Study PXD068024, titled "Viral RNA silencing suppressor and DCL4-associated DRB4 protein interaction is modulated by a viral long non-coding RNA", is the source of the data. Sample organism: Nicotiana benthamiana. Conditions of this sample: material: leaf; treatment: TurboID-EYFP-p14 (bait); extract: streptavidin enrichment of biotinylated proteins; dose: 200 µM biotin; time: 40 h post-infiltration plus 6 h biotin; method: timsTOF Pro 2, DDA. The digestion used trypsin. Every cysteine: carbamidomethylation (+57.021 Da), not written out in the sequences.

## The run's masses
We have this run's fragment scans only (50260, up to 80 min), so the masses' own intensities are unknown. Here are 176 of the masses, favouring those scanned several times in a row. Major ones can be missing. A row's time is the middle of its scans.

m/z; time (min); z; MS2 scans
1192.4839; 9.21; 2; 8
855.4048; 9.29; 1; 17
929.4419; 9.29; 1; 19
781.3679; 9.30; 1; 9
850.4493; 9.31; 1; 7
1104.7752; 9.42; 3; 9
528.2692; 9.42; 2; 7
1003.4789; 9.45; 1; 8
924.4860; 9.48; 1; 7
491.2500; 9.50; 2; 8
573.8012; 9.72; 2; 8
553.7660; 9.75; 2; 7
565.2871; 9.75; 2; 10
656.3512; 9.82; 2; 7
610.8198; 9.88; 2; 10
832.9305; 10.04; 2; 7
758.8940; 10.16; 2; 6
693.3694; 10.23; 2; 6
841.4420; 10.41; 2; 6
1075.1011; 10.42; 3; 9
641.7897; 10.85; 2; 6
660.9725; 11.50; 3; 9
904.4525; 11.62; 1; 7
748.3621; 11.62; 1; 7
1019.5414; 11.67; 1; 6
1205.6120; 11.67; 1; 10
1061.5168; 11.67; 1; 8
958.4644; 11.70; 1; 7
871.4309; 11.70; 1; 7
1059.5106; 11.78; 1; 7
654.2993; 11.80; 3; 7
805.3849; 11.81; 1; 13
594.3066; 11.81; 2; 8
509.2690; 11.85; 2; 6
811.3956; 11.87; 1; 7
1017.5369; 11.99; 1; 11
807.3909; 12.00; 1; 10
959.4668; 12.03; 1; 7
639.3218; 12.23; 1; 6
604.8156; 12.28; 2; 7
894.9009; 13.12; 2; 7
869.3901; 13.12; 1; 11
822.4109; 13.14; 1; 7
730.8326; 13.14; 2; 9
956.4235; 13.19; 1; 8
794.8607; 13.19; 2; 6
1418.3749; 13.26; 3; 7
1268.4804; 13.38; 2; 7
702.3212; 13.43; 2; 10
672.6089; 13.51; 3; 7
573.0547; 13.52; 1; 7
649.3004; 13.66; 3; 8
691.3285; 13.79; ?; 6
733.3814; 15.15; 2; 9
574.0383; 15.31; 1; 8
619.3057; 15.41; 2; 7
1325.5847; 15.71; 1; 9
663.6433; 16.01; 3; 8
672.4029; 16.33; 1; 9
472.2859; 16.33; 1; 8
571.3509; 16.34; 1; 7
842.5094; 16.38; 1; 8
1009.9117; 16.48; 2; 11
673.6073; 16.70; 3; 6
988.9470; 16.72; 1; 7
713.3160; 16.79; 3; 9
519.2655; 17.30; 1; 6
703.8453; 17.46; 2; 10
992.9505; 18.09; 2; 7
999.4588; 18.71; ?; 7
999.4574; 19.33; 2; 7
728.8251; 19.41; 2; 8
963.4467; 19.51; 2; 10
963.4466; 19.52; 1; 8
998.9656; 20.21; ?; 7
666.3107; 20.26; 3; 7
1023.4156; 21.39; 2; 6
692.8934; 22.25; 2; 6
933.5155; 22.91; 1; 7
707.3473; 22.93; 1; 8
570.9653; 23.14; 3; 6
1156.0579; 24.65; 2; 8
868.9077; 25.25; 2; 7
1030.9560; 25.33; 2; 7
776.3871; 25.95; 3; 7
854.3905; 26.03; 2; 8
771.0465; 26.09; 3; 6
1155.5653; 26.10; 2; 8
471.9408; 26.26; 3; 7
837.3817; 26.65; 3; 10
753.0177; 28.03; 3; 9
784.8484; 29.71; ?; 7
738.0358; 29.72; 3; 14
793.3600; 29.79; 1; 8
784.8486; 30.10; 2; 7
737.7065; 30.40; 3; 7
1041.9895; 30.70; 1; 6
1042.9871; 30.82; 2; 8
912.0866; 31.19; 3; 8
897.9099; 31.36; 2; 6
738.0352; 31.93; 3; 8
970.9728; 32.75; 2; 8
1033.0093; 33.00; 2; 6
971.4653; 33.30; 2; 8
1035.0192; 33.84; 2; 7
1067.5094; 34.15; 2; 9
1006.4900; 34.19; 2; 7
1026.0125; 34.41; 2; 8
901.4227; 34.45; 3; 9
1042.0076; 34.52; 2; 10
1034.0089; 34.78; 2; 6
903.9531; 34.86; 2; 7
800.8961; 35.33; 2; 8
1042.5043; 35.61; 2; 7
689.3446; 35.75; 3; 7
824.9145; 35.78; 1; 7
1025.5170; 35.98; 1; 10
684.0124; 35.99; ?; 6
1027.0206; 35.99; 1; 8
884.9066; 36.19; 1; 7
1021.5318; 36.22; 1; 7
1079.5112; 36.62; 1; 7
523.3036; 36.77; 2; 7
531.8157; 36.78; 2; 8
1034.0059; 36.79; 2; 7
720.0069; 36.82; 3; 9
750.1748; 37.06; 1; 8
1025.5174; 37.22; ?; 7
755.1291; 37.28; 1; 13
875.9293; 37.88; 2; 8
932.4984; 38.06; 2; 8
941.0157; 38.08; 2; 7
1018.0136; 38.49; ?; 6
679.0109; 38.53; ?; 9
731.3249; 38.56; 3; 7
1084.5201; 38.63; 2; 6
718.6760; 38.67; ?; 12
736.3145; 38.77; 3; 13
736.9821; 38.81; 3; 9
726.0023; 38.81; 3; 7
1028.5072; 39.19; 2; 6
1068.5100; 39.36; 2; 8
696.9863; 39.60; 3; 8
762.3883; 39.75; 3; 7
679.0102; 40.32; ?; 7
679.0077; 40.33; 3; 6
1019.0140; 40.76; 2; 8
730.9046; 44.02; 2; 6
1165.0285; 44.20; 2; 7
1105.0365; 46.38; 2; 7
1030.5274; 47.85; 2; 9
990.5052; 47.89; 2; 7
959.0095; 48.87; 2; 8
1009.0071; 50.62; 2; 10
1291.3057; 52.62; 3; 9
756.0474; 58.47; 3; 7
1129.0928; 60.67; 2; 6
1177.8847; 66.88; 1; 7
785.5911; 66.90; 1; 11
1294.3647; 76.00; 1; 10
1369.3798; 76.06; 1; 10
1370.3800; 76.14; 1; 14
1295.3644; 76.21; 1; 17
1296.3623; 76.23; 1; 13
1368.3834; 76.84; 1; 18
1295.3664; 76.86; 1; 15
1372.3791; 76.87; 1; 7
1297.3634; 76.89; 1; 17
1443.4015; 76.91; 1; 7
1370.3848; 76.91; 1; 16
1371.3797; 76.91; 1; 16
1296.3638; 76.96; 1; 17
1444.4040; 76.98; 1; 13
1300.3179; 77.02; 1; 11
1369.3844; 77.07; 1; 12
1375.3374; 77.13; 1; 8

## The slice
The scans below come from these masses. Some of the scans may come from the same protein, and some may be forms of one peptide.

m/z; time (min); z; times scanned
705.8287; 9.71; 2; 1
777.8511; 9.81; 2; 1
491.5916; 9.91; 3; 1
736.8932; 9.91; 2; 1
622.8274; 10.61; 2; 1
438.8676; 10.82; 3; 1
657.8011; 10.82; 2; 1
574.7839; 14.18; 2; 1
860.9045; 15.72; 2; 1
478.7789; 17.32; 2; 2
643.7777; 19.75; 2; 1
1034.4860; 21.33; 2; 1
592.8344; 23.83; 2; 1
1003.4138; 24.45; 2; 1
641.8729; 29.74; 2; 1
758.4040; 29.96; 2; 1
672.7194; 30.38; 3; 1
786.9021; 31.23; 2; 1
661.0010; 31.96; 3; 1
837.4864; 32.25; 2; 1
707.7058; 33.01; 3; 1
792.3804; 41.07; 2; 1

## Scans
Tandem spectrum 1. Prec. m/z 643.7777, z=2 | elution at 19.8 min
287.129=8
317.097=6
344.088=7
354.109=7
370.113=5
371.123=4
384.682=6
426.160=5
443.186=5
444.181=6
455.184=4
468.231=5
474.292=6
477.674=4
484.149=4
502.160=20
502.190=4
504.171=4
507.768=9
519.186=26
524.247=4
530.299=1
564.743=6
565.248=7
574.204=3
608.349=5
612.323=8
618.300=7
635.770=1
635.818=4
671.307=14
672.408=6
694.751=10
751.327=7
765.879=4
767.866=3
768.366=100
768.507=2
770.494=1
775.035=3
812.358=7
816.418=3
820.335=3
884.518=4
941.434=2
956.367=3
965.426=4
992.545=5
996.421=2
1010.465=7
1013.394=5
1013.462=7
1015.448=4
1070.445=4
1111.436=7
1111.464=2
Putative peptide: GTDNMPFGYER [almost certain]
What each peak is:
524.247	y(4)
671.307	y(5)
768.366	y(6)
384.682	y(6)^2
1013.462	y(8)
564.743	y(9)^2
519.186	b(5)
820.335	b(8)
751.327	y(6)-NH3
996.421	y(8)-NH3
1111.464	y(9)-NH3
371.123	b(4)-NH3
502.160	b(5)-NH3
565.248	y(9)^2 iso1

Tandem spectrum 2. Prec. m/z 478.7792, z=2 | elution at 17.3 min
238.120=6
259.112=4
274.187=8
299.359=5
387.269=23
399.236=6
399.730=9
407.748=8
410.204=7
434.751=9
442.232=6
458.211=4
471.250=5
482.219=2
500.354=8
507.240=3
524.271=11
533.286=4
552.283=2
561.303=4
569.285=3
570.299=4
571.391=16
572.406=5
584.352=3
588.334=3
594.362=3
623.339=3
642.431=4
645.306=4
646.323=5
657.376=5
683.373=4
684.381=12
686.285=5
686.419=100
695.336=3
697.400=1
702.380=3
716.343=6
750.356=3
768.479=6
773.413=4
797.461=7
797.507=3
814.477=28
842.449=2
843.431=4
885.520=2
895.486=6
Putative peptide: AAQDALLVR [almost certain]
What each peak is:
274.187	y(2)
387.269	y(3)
500.354	y(4)
571.391	y(5)
686.419	y(6)
814.477	y(7)
407.748	y(7)^2
885.520	y(8)
683.373	b(7)
797.461	y(7)-NH3
434.751	y(8)-NH3^2
552.283	b(6)-H2O

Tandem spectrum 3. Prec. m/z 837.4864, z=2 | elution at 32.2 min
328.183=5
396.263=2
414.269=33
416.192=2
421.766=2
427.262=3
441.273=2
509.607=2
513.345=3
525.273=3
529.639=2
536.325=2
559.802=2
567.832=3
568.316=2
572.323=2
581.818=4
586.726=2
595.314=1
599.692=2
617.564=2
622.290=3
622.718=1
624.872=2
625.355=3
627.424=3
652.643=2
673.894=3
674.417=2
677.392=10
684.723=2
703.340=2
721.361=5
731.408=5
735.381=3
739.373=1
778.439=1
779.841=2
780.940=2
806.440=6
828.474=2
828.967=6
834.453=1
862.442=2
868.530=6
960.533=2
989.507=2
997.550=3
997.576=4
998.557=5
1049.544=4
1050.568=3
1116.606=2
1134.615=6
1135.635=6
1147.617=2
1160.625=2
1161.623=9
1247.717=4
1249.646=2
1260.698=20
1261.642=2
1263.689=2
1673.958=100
Putative peptide: IVDVLHEQNIVPGIK [almost certain]
What each peak is:
414.269	y(4)
513.345	y(5)
868.530	y(8)
997.576	y(9)
1134.615	y(10)
1247.717	y(11)
673.894	y(12)^2
731.408	y(13)^2
780.940	y(14)^2
328.183	b(3)
427.262	b(4)
677.392	b(6)
806.440	b(7)
1161.623	b(10)
1260.698	b(11)
396.263	y(4)-H2O
1116.606	y(10)-H2O
828.474	precursor-H2O^2
828.967	precursor-NH3^2
1673.958	precursor

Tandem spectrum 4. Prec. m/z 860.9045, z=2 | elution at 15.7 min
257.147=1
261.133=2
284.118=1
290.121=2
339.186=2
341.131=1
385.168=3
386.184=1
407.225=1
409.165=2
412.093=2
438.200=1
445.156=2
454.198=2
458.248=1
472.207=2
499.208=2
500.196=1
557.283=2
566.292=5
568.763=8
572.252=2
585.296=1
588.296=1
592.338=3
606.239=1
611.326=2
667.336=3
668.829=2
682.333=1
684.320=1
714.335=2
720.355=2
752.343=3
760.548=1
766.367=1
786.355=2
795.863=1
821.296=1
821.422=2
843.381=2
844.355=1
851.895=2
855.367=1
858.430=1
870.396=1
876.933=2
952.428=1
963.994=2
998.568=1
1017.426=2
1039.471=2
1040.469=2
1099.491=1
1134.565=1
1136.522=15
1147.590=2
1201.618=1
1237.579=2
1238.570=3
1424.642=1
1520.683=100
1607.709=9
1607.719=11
Putative peptide: ISPGETPSADEAEVYR [almost certain]
What each peak is:
566.292	y(4)
766.367	y(6)
952.428	y(8)
1039.471	y(9)
1136.522	y(10)
568.763	y(10)^2
1237.579	y(11)
1520.683	y(14)
1607.719	y(15)
585.296	b(6)
682.333	b(7)
752.343	y(14)-NH3^2
795.863	y(15)-NH3^2
851.895	precursor-H2O^2
385.168	internal PGET
445.156	internal DEAE
500.196	internal PSADE
1040.469	y(9) iso1

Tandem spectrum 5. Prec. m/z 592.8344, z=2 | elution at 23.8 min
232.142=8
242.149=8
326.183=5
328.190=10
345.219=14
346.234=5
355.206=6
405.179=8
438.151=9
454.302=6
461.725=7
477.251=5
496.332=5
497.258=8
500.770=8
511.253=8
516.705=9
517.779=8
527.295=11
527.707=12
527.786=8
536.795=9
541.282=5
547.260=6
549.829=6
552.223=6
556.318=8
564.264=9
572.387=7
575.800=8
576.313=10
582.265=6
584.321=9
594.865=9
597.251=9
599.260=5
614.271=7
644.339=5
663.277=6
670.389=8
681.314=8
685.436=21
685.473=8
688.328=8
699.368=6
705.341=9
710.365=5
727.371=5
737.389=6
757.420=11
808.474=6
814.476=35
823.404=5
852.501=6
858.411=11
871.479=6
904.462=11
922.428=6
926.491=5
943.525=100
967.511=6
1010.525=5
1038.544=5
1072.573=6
Putative peptide: IQEENLILGR [almost certain]
What each peak is:
232.142	y(2)
345.219	y(3)
685.436	y(6)
814.476	y(7)
943.525	y(8)
242.149	b(2)
614.271	b(5)
727.371	b(6)
926.491	y(8)-NH3
527.295	y(9)-H2O^2
527.786	y(9)-NH3^2
597.251	b(5)-NH3
823.404	b(7)-NH3
699.368	a(6)
584.321	precursor-NH3^2
454.302	internal NLIL

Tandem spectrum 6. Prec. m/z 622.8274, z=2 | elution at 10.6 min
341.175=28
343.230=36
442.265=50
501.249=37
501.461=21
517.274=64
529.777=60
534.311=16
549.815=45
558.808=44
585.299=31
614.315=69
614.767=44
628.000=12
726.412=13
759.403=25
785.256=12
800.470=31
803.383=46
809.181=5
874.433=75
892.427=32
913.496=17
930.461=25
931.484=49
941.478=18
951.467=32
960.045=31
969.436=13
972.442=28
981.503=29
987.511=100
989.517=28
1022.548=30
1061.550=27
Putative peptide: EKLAELQEER [about even]
What each peak is:
803.383	y(6)
874.433	y(7)
987.511	y(8)
442.265	b(4)
941.478	b(8)
343.230	a(3)
913.496	a(8)
614.315	precursor-NH3^2

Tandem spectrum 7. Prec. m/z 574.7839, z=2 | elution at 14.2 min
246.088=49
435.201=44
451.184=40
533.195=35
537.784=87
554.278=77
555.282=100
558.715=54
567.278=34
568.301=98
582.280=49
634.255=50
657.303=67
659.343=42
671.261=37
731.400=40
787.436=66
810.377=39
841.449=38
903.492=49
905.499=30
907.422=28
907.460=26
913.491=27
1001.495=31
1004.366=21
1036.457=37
Putative peptide: MNTADVAAEVK [highly likely]
What each peak is:
731.400	y(7)
903.492	y(9)
246.088	b(2)
533.195	b(5)

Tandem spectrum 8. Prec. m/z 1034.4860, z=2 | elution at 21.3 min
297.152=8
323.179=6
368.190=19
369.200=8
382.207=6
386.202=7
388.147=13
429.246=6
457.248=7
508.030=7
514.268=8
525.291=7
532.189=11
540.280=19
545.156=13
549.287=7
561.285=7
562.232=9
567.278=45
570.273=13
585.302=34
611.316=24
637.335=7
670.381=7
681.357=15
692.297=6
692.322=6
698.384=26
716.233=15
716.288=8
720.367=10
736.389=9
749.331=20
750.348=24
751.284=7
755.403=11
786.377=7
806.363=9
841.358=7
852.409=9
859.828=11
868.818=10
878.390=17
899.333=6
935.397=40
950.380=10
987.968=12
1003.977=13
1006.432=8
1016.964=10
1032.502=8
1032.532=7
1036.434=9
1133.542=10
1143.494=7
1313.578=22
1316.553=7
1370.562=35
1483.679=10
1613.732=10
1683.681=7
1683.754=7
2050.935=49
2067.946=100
Putative peptide: ANSLAQLGKYTGEGESDEAK [more likely than not]
What each peak is:
1313.578	y(12)
1483.679	y(14)
806.363	y(15)^2
386.202	b(4)
457.248	b(5)
585.302	b(6)
698.384	b(7)
755.403	b(8)
368.190	b(4)-H2O
567.278	b(6)-H2O
681.357	b(7)-NH3
852.409	b(17)-H2O^2
429.246	a(5)

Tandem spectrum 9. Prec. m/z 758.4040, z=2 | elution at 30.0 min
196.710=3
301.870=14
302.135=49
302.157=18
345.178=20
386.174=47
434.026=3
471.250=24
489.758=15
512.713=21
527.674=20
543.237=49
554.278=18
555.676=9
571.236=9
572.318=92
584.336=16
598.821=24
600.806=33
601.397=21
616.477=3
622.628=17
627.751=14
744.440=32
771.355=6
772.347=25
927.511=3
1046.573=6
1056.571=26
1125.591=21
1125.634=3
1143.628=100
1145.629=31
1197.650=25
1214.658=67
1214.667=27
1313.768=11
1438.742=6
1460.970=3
Putative peptide: SDVAPTSQELDLLK [highly likely]
What each peak is:
601.397	y(5)
1046.573	y(9)
1143.628	y(10)
572.318	y(10)^2
1214.667	y(11)
302.135	b(3)
927.511	y(8)-H2O
1197.650	y(11)-NH3

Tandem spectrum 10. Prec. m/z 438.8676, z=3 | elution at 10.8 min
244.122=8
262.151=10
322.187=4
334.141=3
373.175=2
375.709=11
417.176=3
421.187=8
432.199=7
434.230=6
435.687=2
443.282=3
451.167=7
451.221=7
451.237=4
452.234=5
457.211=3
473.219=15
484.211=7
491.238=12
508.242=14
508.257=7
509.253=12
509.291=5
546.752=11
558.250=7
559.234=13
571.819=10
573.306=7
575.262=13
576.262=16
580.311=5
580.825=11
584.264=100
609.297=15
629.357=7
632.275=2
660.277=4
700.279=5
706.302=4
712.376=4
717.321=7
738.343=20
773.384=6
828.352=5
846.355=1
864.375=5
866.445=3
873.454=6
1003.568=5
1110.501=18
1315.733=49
Putative peptide: FGEDKETGEFR [almost certain]
What each peak is:
322.187	y(2)
451.237	y(3)
508.257	y(4)
609.297	y(5)
738.343	y(6)
866.445	y(7)
491.238	y(8)^2
1110.501	y(9)
584.264	y(10)^2
334.141	b(3)
706.302	b(6)
864.375	b(8)
546.752	y(9)-H2O^2
575.262	y(10)-H2O^2
846.355	b(8)-H2O
373.175	internal EDK

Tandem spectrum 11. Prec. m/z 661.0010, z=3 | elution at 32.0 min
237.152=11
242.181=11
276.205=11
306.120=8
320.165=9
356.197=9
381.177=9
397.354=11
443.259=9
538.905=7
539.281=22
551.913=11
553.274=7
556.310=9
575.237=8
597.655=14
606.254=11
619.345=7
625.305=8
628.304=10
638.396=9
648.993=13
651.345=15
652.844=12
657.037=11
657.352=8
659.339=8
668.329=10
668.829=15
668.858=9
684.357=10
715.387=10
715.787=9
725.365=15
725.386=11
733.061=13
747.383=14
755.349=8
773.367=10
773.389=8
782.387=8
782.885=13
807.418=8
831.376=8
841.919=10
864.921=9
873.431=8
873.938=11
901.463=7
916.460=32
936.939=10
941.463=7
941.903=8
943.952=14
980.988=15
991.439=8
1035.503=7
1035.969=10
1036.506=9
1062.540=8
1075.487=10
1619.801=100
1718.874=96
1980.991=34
Putative peptide: VYVGNLSWDVTEDDLKK [highly likely]
What each peak is:
747.383	y(6)
1062.540	y(9)
668.329	y(11)^2
1619.801	y(14)
1718.874	y(15)
941.463	y(16)^2
773.389	y(13)-NH3^2
715.387	b(7)-H2O
901.463	b(8)-H2O
1980.991	precursor
320.165	internal YVG
668.829	y(11)^2 iso1

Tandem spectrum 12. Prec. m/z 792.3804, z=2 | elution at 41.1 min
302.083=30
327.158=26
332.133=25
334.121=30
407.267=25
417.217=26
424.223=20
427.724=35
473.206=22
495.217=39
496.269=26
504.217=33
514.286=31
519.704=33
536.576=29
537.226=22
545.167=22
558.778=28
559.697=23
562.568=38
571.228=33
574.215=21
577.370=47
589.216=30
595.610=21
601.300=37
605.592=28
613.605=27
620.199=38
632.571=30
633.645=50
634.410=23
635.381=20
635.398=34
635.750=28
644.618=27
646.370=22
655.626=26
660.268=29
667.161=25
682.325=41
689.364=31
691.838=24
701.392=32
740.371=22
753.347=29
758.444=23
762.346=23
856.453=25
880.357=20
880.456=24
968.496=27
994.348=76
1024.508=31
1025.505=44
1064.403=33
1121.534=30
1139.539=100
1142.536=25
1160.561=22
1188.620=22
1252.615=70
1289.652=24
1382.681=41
Putative peptide: AMELDGSDMGGLFLK [almost certain]
What each peak is:
407.267	y(3)
577.370	y(5)
880.456	y(8)
1024.508	y(10)
1139.539	y(11)
1252.615	y(12)
332.133	b(3)
1064.403	b(11)
1121.534	y(11)-H2O
682.325	y(13)-H2O^2

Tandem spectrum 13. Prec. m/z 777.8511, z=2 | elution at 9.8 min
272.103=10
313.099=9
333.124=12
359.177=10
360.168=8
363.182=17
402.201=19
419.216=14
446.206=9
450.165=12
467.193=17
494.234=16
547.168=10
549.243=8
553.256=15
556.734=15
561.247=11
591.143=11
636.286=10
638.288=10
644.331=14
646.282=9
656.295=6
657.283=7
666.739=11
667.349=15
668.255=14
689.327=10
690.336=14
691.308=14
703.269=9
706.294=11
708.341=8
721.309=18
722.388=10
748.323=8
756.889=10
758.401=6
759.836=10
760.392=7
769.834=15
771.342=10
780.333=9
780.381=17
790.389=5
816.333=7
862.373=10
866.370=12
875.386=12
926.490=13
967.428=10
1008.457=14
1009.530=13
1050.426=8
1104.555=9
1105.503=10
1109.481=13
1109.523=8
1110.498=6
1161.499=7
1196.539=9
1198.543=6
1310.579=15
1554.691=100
Putative peptide: LMNSSGVTESGESEK [almost certain]
What each peak is:
363.182	y(3)
549.243	y(5)
636.286	y(6)
866.370	y(8)
1109.481	y(11)
1196.539	y(12)
1310.579	y(13)
721.309	y(14)^2
359.177	b(3)
446.206	b(4)
689.327	b(7)
790.389	b(8)
1554.691	precursor

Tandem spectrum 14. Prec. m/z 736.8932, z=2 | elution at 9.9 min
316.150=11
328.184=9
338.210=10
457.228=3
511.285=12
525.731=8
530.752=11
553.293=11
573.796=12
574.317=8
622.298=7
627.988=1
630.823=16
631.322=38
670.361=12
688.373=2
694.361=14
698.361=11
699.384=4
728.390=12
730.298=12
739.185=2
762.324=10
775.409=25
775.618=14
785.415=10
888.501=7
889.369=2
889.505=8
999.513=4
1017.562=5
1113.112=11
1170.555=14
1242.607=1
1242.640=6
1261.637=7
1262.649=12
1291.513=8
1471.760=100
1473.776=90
Putative peptide: VIDEQLSEQGAKR [almost certain]
What each peak is:
688.373	y(6)
775.409	y(7)
888.501	y(8)
630.823	y(11)^2
328.184	b(3)
457.228	b(4)
698.361	b(6)
785.415	b(7)
1170.555	b(11)
670.361	y(6)-H2O
999.513	y(9)-NH3
1242.607	y(11)-H2O
622.298	y(11)-NH3^2
728.390	precursor-NH3^2

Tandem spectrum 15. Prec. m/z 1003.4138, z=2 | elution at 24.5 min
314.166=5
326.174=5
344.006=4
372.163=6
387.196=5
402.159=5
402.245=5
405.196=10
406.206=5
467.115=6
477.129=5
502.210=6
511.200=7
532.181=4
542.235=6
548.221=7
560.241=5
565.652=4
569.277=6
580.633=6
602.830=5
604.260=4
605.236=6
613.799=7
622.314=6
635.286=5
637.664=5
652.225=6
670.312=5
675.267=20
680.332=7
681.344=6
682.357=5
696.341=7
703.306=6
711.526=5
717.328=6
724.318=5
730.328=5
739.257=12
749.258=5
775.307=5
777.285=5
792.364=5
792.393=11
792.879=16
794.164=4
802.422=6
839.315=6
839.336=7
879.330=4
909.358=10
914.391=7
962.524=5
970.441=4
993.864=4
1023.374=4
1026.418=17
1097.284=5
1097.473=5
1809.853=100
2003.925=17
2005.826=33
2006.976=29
Putative peptide: VVDMDDYAADDDLYEEK [highly likely]
What each peak is:
405.196	y(3)
681.344	y(5)
1026.418	y(8)
1097.473	y(9)
314.166	b(3)
560.241	b(5)
675.267	b(6)
909.358	b(8)
542.235	b(5)-H2O
2005.826	precursor

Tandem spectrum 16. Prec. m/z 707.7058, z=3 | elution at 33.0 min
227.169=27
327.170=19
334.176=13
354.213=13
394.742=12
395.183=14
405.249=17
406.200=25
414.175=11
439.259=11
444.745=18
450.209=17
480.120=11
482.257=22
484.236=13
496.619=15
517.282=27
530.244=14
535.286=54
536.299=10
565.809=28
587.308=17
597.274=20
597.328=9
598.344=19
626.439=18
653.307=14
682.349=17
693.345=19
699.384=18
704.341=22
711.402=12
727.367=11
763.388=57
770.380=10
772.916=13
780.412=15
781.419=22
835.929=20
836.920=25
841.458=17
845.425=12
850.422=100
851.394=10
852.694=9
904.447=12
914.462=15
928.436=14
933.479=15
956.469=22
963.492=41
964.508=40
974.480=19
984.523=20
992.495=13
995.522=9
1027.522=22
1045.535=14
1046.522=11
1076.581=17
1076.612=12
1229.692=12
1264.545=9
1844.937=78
Putative peptide: unidentified

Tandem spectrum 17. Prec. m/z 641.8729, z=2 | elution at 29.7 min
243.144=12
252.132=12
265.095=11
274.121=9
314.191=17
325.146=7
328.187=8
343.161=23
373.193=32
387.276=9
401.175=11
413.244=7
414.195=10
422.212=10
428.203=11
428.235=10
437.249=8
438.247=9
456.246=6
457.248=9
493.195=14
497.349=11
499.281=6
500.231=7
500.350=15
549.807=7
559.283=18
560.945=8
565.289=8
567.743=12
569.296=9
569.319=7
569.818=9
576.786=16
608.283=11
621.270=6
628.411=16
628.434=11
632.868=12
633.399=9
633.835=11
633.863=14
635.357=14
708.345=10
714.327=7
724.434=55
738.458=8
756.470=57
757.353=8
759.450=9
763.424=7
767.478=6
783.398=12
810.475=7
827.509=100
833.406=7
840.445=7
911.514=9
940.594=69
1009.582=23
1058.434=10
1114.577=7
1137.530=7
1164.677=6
Putative peptide: ENVLAQQIVLR [almost certain]
What each peak is:
387.276	y(3)
500.350	y(4)
628.411	y(5)
756.470	y(6)
827.509	y(7)
940.594	y(8)
343.161	b(3)
456.246	b(4)
783.398	b(7)
810.475	y(7)-NH3
325.146	b(3)-H2O
632.868	precursor-H2O^2

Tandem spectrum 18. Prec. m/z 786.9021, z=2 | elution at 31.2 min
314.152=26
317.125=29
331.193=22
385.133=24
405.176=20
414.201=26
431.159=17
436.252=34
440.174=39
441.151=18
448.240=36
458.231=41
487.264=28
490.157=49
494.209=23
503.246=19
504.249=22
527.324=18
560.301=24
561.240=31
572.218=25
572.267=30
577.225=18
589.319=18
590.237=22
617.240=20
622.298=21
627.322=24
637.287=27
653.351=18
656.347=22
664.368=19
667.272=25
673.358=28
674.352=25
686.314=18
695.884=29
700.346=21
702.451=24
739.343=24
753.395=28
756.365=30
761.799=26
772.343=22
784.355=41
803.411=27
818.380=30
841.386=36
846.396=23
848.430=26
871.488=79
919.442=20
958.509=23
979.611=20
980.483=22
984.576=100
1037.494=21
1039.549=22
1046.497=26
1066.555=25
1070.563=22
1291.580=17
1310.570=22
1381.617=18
Putative peptide: MNEDVLVVAVSPDGK [highly likely]
What each peak is:
503.246	y(5)
673.358	y(7)
871.488	y(9)
436.252	y(9)^2
984.576	y(10)
664.368	y(13)^2
490.157	b(4)
1070.563	b(10)
784.355	b(7)-NH3

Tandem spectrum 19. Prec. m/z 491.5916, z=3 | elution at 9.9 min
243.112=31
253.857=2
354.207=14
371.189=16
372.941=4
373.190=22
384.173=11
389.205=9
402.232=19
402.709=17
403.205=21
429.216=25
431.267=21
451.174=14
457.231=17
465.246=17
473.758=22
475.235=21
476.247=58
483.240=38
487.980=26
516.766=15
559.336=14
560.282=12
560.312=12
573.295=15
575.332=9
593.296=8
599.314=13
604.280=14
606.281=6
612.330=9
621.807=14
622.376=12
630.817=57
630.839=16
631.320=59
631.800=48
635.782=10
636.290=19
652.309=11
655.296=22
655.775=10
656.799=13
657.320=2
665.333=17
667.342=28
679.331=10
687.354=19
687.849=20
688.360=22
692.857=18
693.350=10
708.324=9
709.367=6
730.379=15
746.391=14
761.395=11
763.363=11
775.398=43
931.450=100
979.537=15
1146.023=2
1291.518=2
The same neutral mass as scan 14, in a different charge state and at about the same time. Shared peaks include that scan's b(4), y(6), y(7) and y(11)^2.
Putative peptide: VIDEQLSEQGAKR [almost certain]
What each peak is:
431.267	y(4)
559.336	y(5)
688.360	y(6)
775.398	y(7)
573.295	y(10)^2
630.817	y(11)^2
687.354	y(12)^2
457.231	b(4)
621.807	y(11)-H2O^2
631.320	y(11)^2 iso1

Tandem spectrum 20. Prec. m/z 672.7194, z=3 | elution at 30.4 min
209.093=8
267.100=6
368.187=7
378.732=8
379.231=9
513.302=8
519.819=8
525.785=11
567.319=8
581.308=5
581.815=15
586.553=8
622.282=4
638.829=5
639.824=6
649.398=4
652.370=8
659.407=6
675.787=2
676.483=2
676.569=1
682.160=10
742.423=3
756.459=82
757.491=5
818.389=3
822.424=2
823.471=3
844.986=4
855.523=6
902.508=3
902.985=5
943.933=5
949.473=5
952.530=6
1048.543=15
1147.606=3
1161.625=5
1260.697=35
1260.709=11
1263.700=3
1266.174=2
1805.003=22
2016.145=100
Compared with scan 3, this peptide measures about 342.18 Da heavier. The peaks in common include scan 3's b(10) and b(11). Moved by the same mass, divided by the ion's charge: that scan's y(4) to 756.459 (y(7) here), y(5) to 855.523 (y(8) here), y(12)^2 to 844.986 (y(15)^2 here), y(13)^2 to 902.508 (y(16)^2 here).
Putative peptide: IVDVLHEQNIVPGIKVDK [highly likely]
What each peak is:
659.407	y(6)
756.459	y(7)
378.732	y(7)^2
855.523	y(8)
844.986	y(15)^2
902.508	y(16)^2
1048.543	b(9)
1161.625	b(10)
581.308	b(10)^2
1260.697	b(11)
2016.145	precursor

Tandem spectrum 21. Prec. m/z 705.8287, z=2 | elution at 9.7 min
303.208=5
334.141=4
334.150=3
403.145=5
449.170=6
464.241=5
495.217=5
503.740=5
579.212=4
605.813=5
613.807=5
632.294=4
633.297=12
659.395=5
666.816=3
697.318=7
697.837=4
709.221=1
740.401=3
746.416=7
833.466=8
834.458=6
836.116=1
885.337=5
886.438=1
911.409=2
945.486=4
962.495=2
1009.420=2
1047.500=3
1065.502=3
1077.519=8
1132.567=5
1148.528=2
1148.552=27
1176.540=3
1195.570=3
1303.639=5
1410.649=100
Putative peptide: FDADESSDQLKR [almost certain]
What each peak is:
303.208	y(2)
659.395	y(5)
746.416	y(6)
962.495	y(8)
1077.519	y(9)
1148.552	y(10)
632.294	y(11)^2
334.141	b(3)
449.170	b(4)
697.318	precursor-NH3^2
1410.649	precursor
403.145	internal ADES

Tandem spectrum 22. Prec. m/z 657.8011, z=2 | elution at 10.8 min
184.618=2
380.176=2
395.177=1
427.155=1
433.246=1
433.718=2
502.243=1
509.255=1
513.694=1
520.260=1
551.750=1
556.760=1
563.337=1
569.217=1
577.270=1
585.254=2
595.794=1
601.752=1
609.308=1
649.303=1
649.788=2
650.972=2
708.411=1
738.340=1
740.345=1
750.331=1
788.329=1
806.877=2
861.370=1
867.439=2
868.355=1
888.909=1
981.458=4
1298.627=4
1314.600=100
Putative peptide: FGEDKETGEFR [highly likely]
What each peak is:
609.308	y(5)
738.340	y(6)
433.718	y(7)^2
981.458	y(8)
577.270	b(5)
395.177	b(7)-H2O^2
1314.600	precursor

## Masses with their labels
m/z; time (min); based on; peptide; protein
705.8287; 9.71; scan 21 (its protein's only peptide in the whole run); FDADESSDQLKR; Ribosome biogenesis protein WDR12 homolog (A0A1U7XE24) (rests on one peptide)
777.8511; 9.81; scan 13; LMNSSGVTESGESEK; Nuclear export mediator factor NEMF homolog (A0A1U7VRB9)
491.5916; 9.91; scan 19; VIDEQLSEQGAKR; NADPH--cytochrome P450 reductase (A0A1U7X310)
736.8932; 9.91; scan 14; VIDEQLSEQGAKR; NADPH--cytochrome P450 reductase (A0A1U7X310)
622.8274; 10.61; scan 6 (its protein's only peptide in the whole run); EKLAELQEER (uncertain); RNA-binding protein Luc7-like 1 (A0A1U7XS40), if the peptide is right (rests on one peptide)
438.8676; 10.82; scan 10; FGEDKETGEFR; Protein gar2 (A0A1U7X8B5)
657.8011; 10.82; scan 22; FGEDKETGEFR; Protein gar2 (A0A1U7X8B5)
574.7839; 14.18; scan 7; MNTADVAAEVK; Nuclear export mediator factor NEMF homolog (A0A1U7VRB9)
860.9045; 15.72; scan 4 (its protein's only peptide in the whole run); ISPGETPSADEAEVYR; AMP deaminase (A0A1U7V7L0) (rests on one peptide)
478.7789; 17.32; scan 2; AAQDALLVR; a variant or close relative of Fructose-bisphosphate aldolase (A0A1U7XN34)
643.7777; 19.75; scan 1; GTDNMPFGYER; Serine/arginine-rich splicing factor RS31 isoform X1 (A0A1S4AHX1)
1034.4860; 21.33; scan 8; ANSLAQLGKYTGEGESDEAK (uncertain); a variant or close relative of Fructose-bisphosphate aldolase (A0A1U7XN34), if the peptide is right
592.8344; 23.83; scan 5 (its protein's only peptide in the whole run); IQEENLILGR; Uncharacterized protein LOC104211479 (A0A1U7URY0) (rests on one peptide)
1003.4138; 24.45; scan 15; VVDMDDYAADDDLYEEK; NADPH--cytochrome P450 reductase (A0A1U7X310)
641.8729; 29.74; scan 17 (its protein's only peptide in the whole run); ENVLAQQIVLR; Nuclear pore protein (A0A1U7Y305) (rests on one peptide)
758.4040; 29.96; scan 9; SDVAPTSQELDLLK; Coiled-coil domain-containing protein 18 isoform X1 (A0A1S3Z4F9)
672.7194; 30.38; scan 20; IVDVLHEQNIVPGIKVDK; Fructose-bisphosphate aldolase (A0A1U7XN34)
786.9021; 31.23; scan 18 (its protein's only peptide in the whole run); MNEDVLVVAVSPDGK; WD repeat-containing protein 3 (A0A1U7VLD8) (rests on one peptide)
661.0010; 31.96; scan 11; VYVGNLSWDVTEDDLKK; Protein gar2 (A0A1U7X8B5)
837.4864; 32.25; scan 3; IVDVLHEQNIVPGIK; Fructose-bisphosphate aldolase (A0A1U7XN34)
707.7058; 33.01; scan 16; unassigned; -
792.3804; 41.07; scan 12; AMELDGSDMGGLFLK; Protein gar2 (A0A1U7X8B5)

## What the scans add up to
- Scans 2, 3 and 20: 3 peptides of Fructose-bisphosphate aldolase (LOC104238386, A0A1U7XN34, Nicotiana sylvestris) or of its close relatives. Scan 8 may belong here too.
- Scans 7 and 13: 2 peptides of Nuclear export mediator factor NEMF homolog (LOC104216136, A0A1U7VRB9, Nicotiana sylvestris). These scans cover residues 6-16 and 41-55 of its 147 residues.
- Scans 10, 11, 12 and 22: 3 peptides of Protein gar2 (LOC104236171, A0A1U7X8B5, Nicotiana sylvestris). These scans cover residues 215-229, 255-271 and 283-293 of its 392 residues.
- Scans 14, 15 and 19: 2 peptides of NADPH--cytochrome P450 reductase (LOC104234621, A0A1U7X310, Nicotiana sylvestris). These scans cover residues 112-128 and 192-204 of its 686 residues.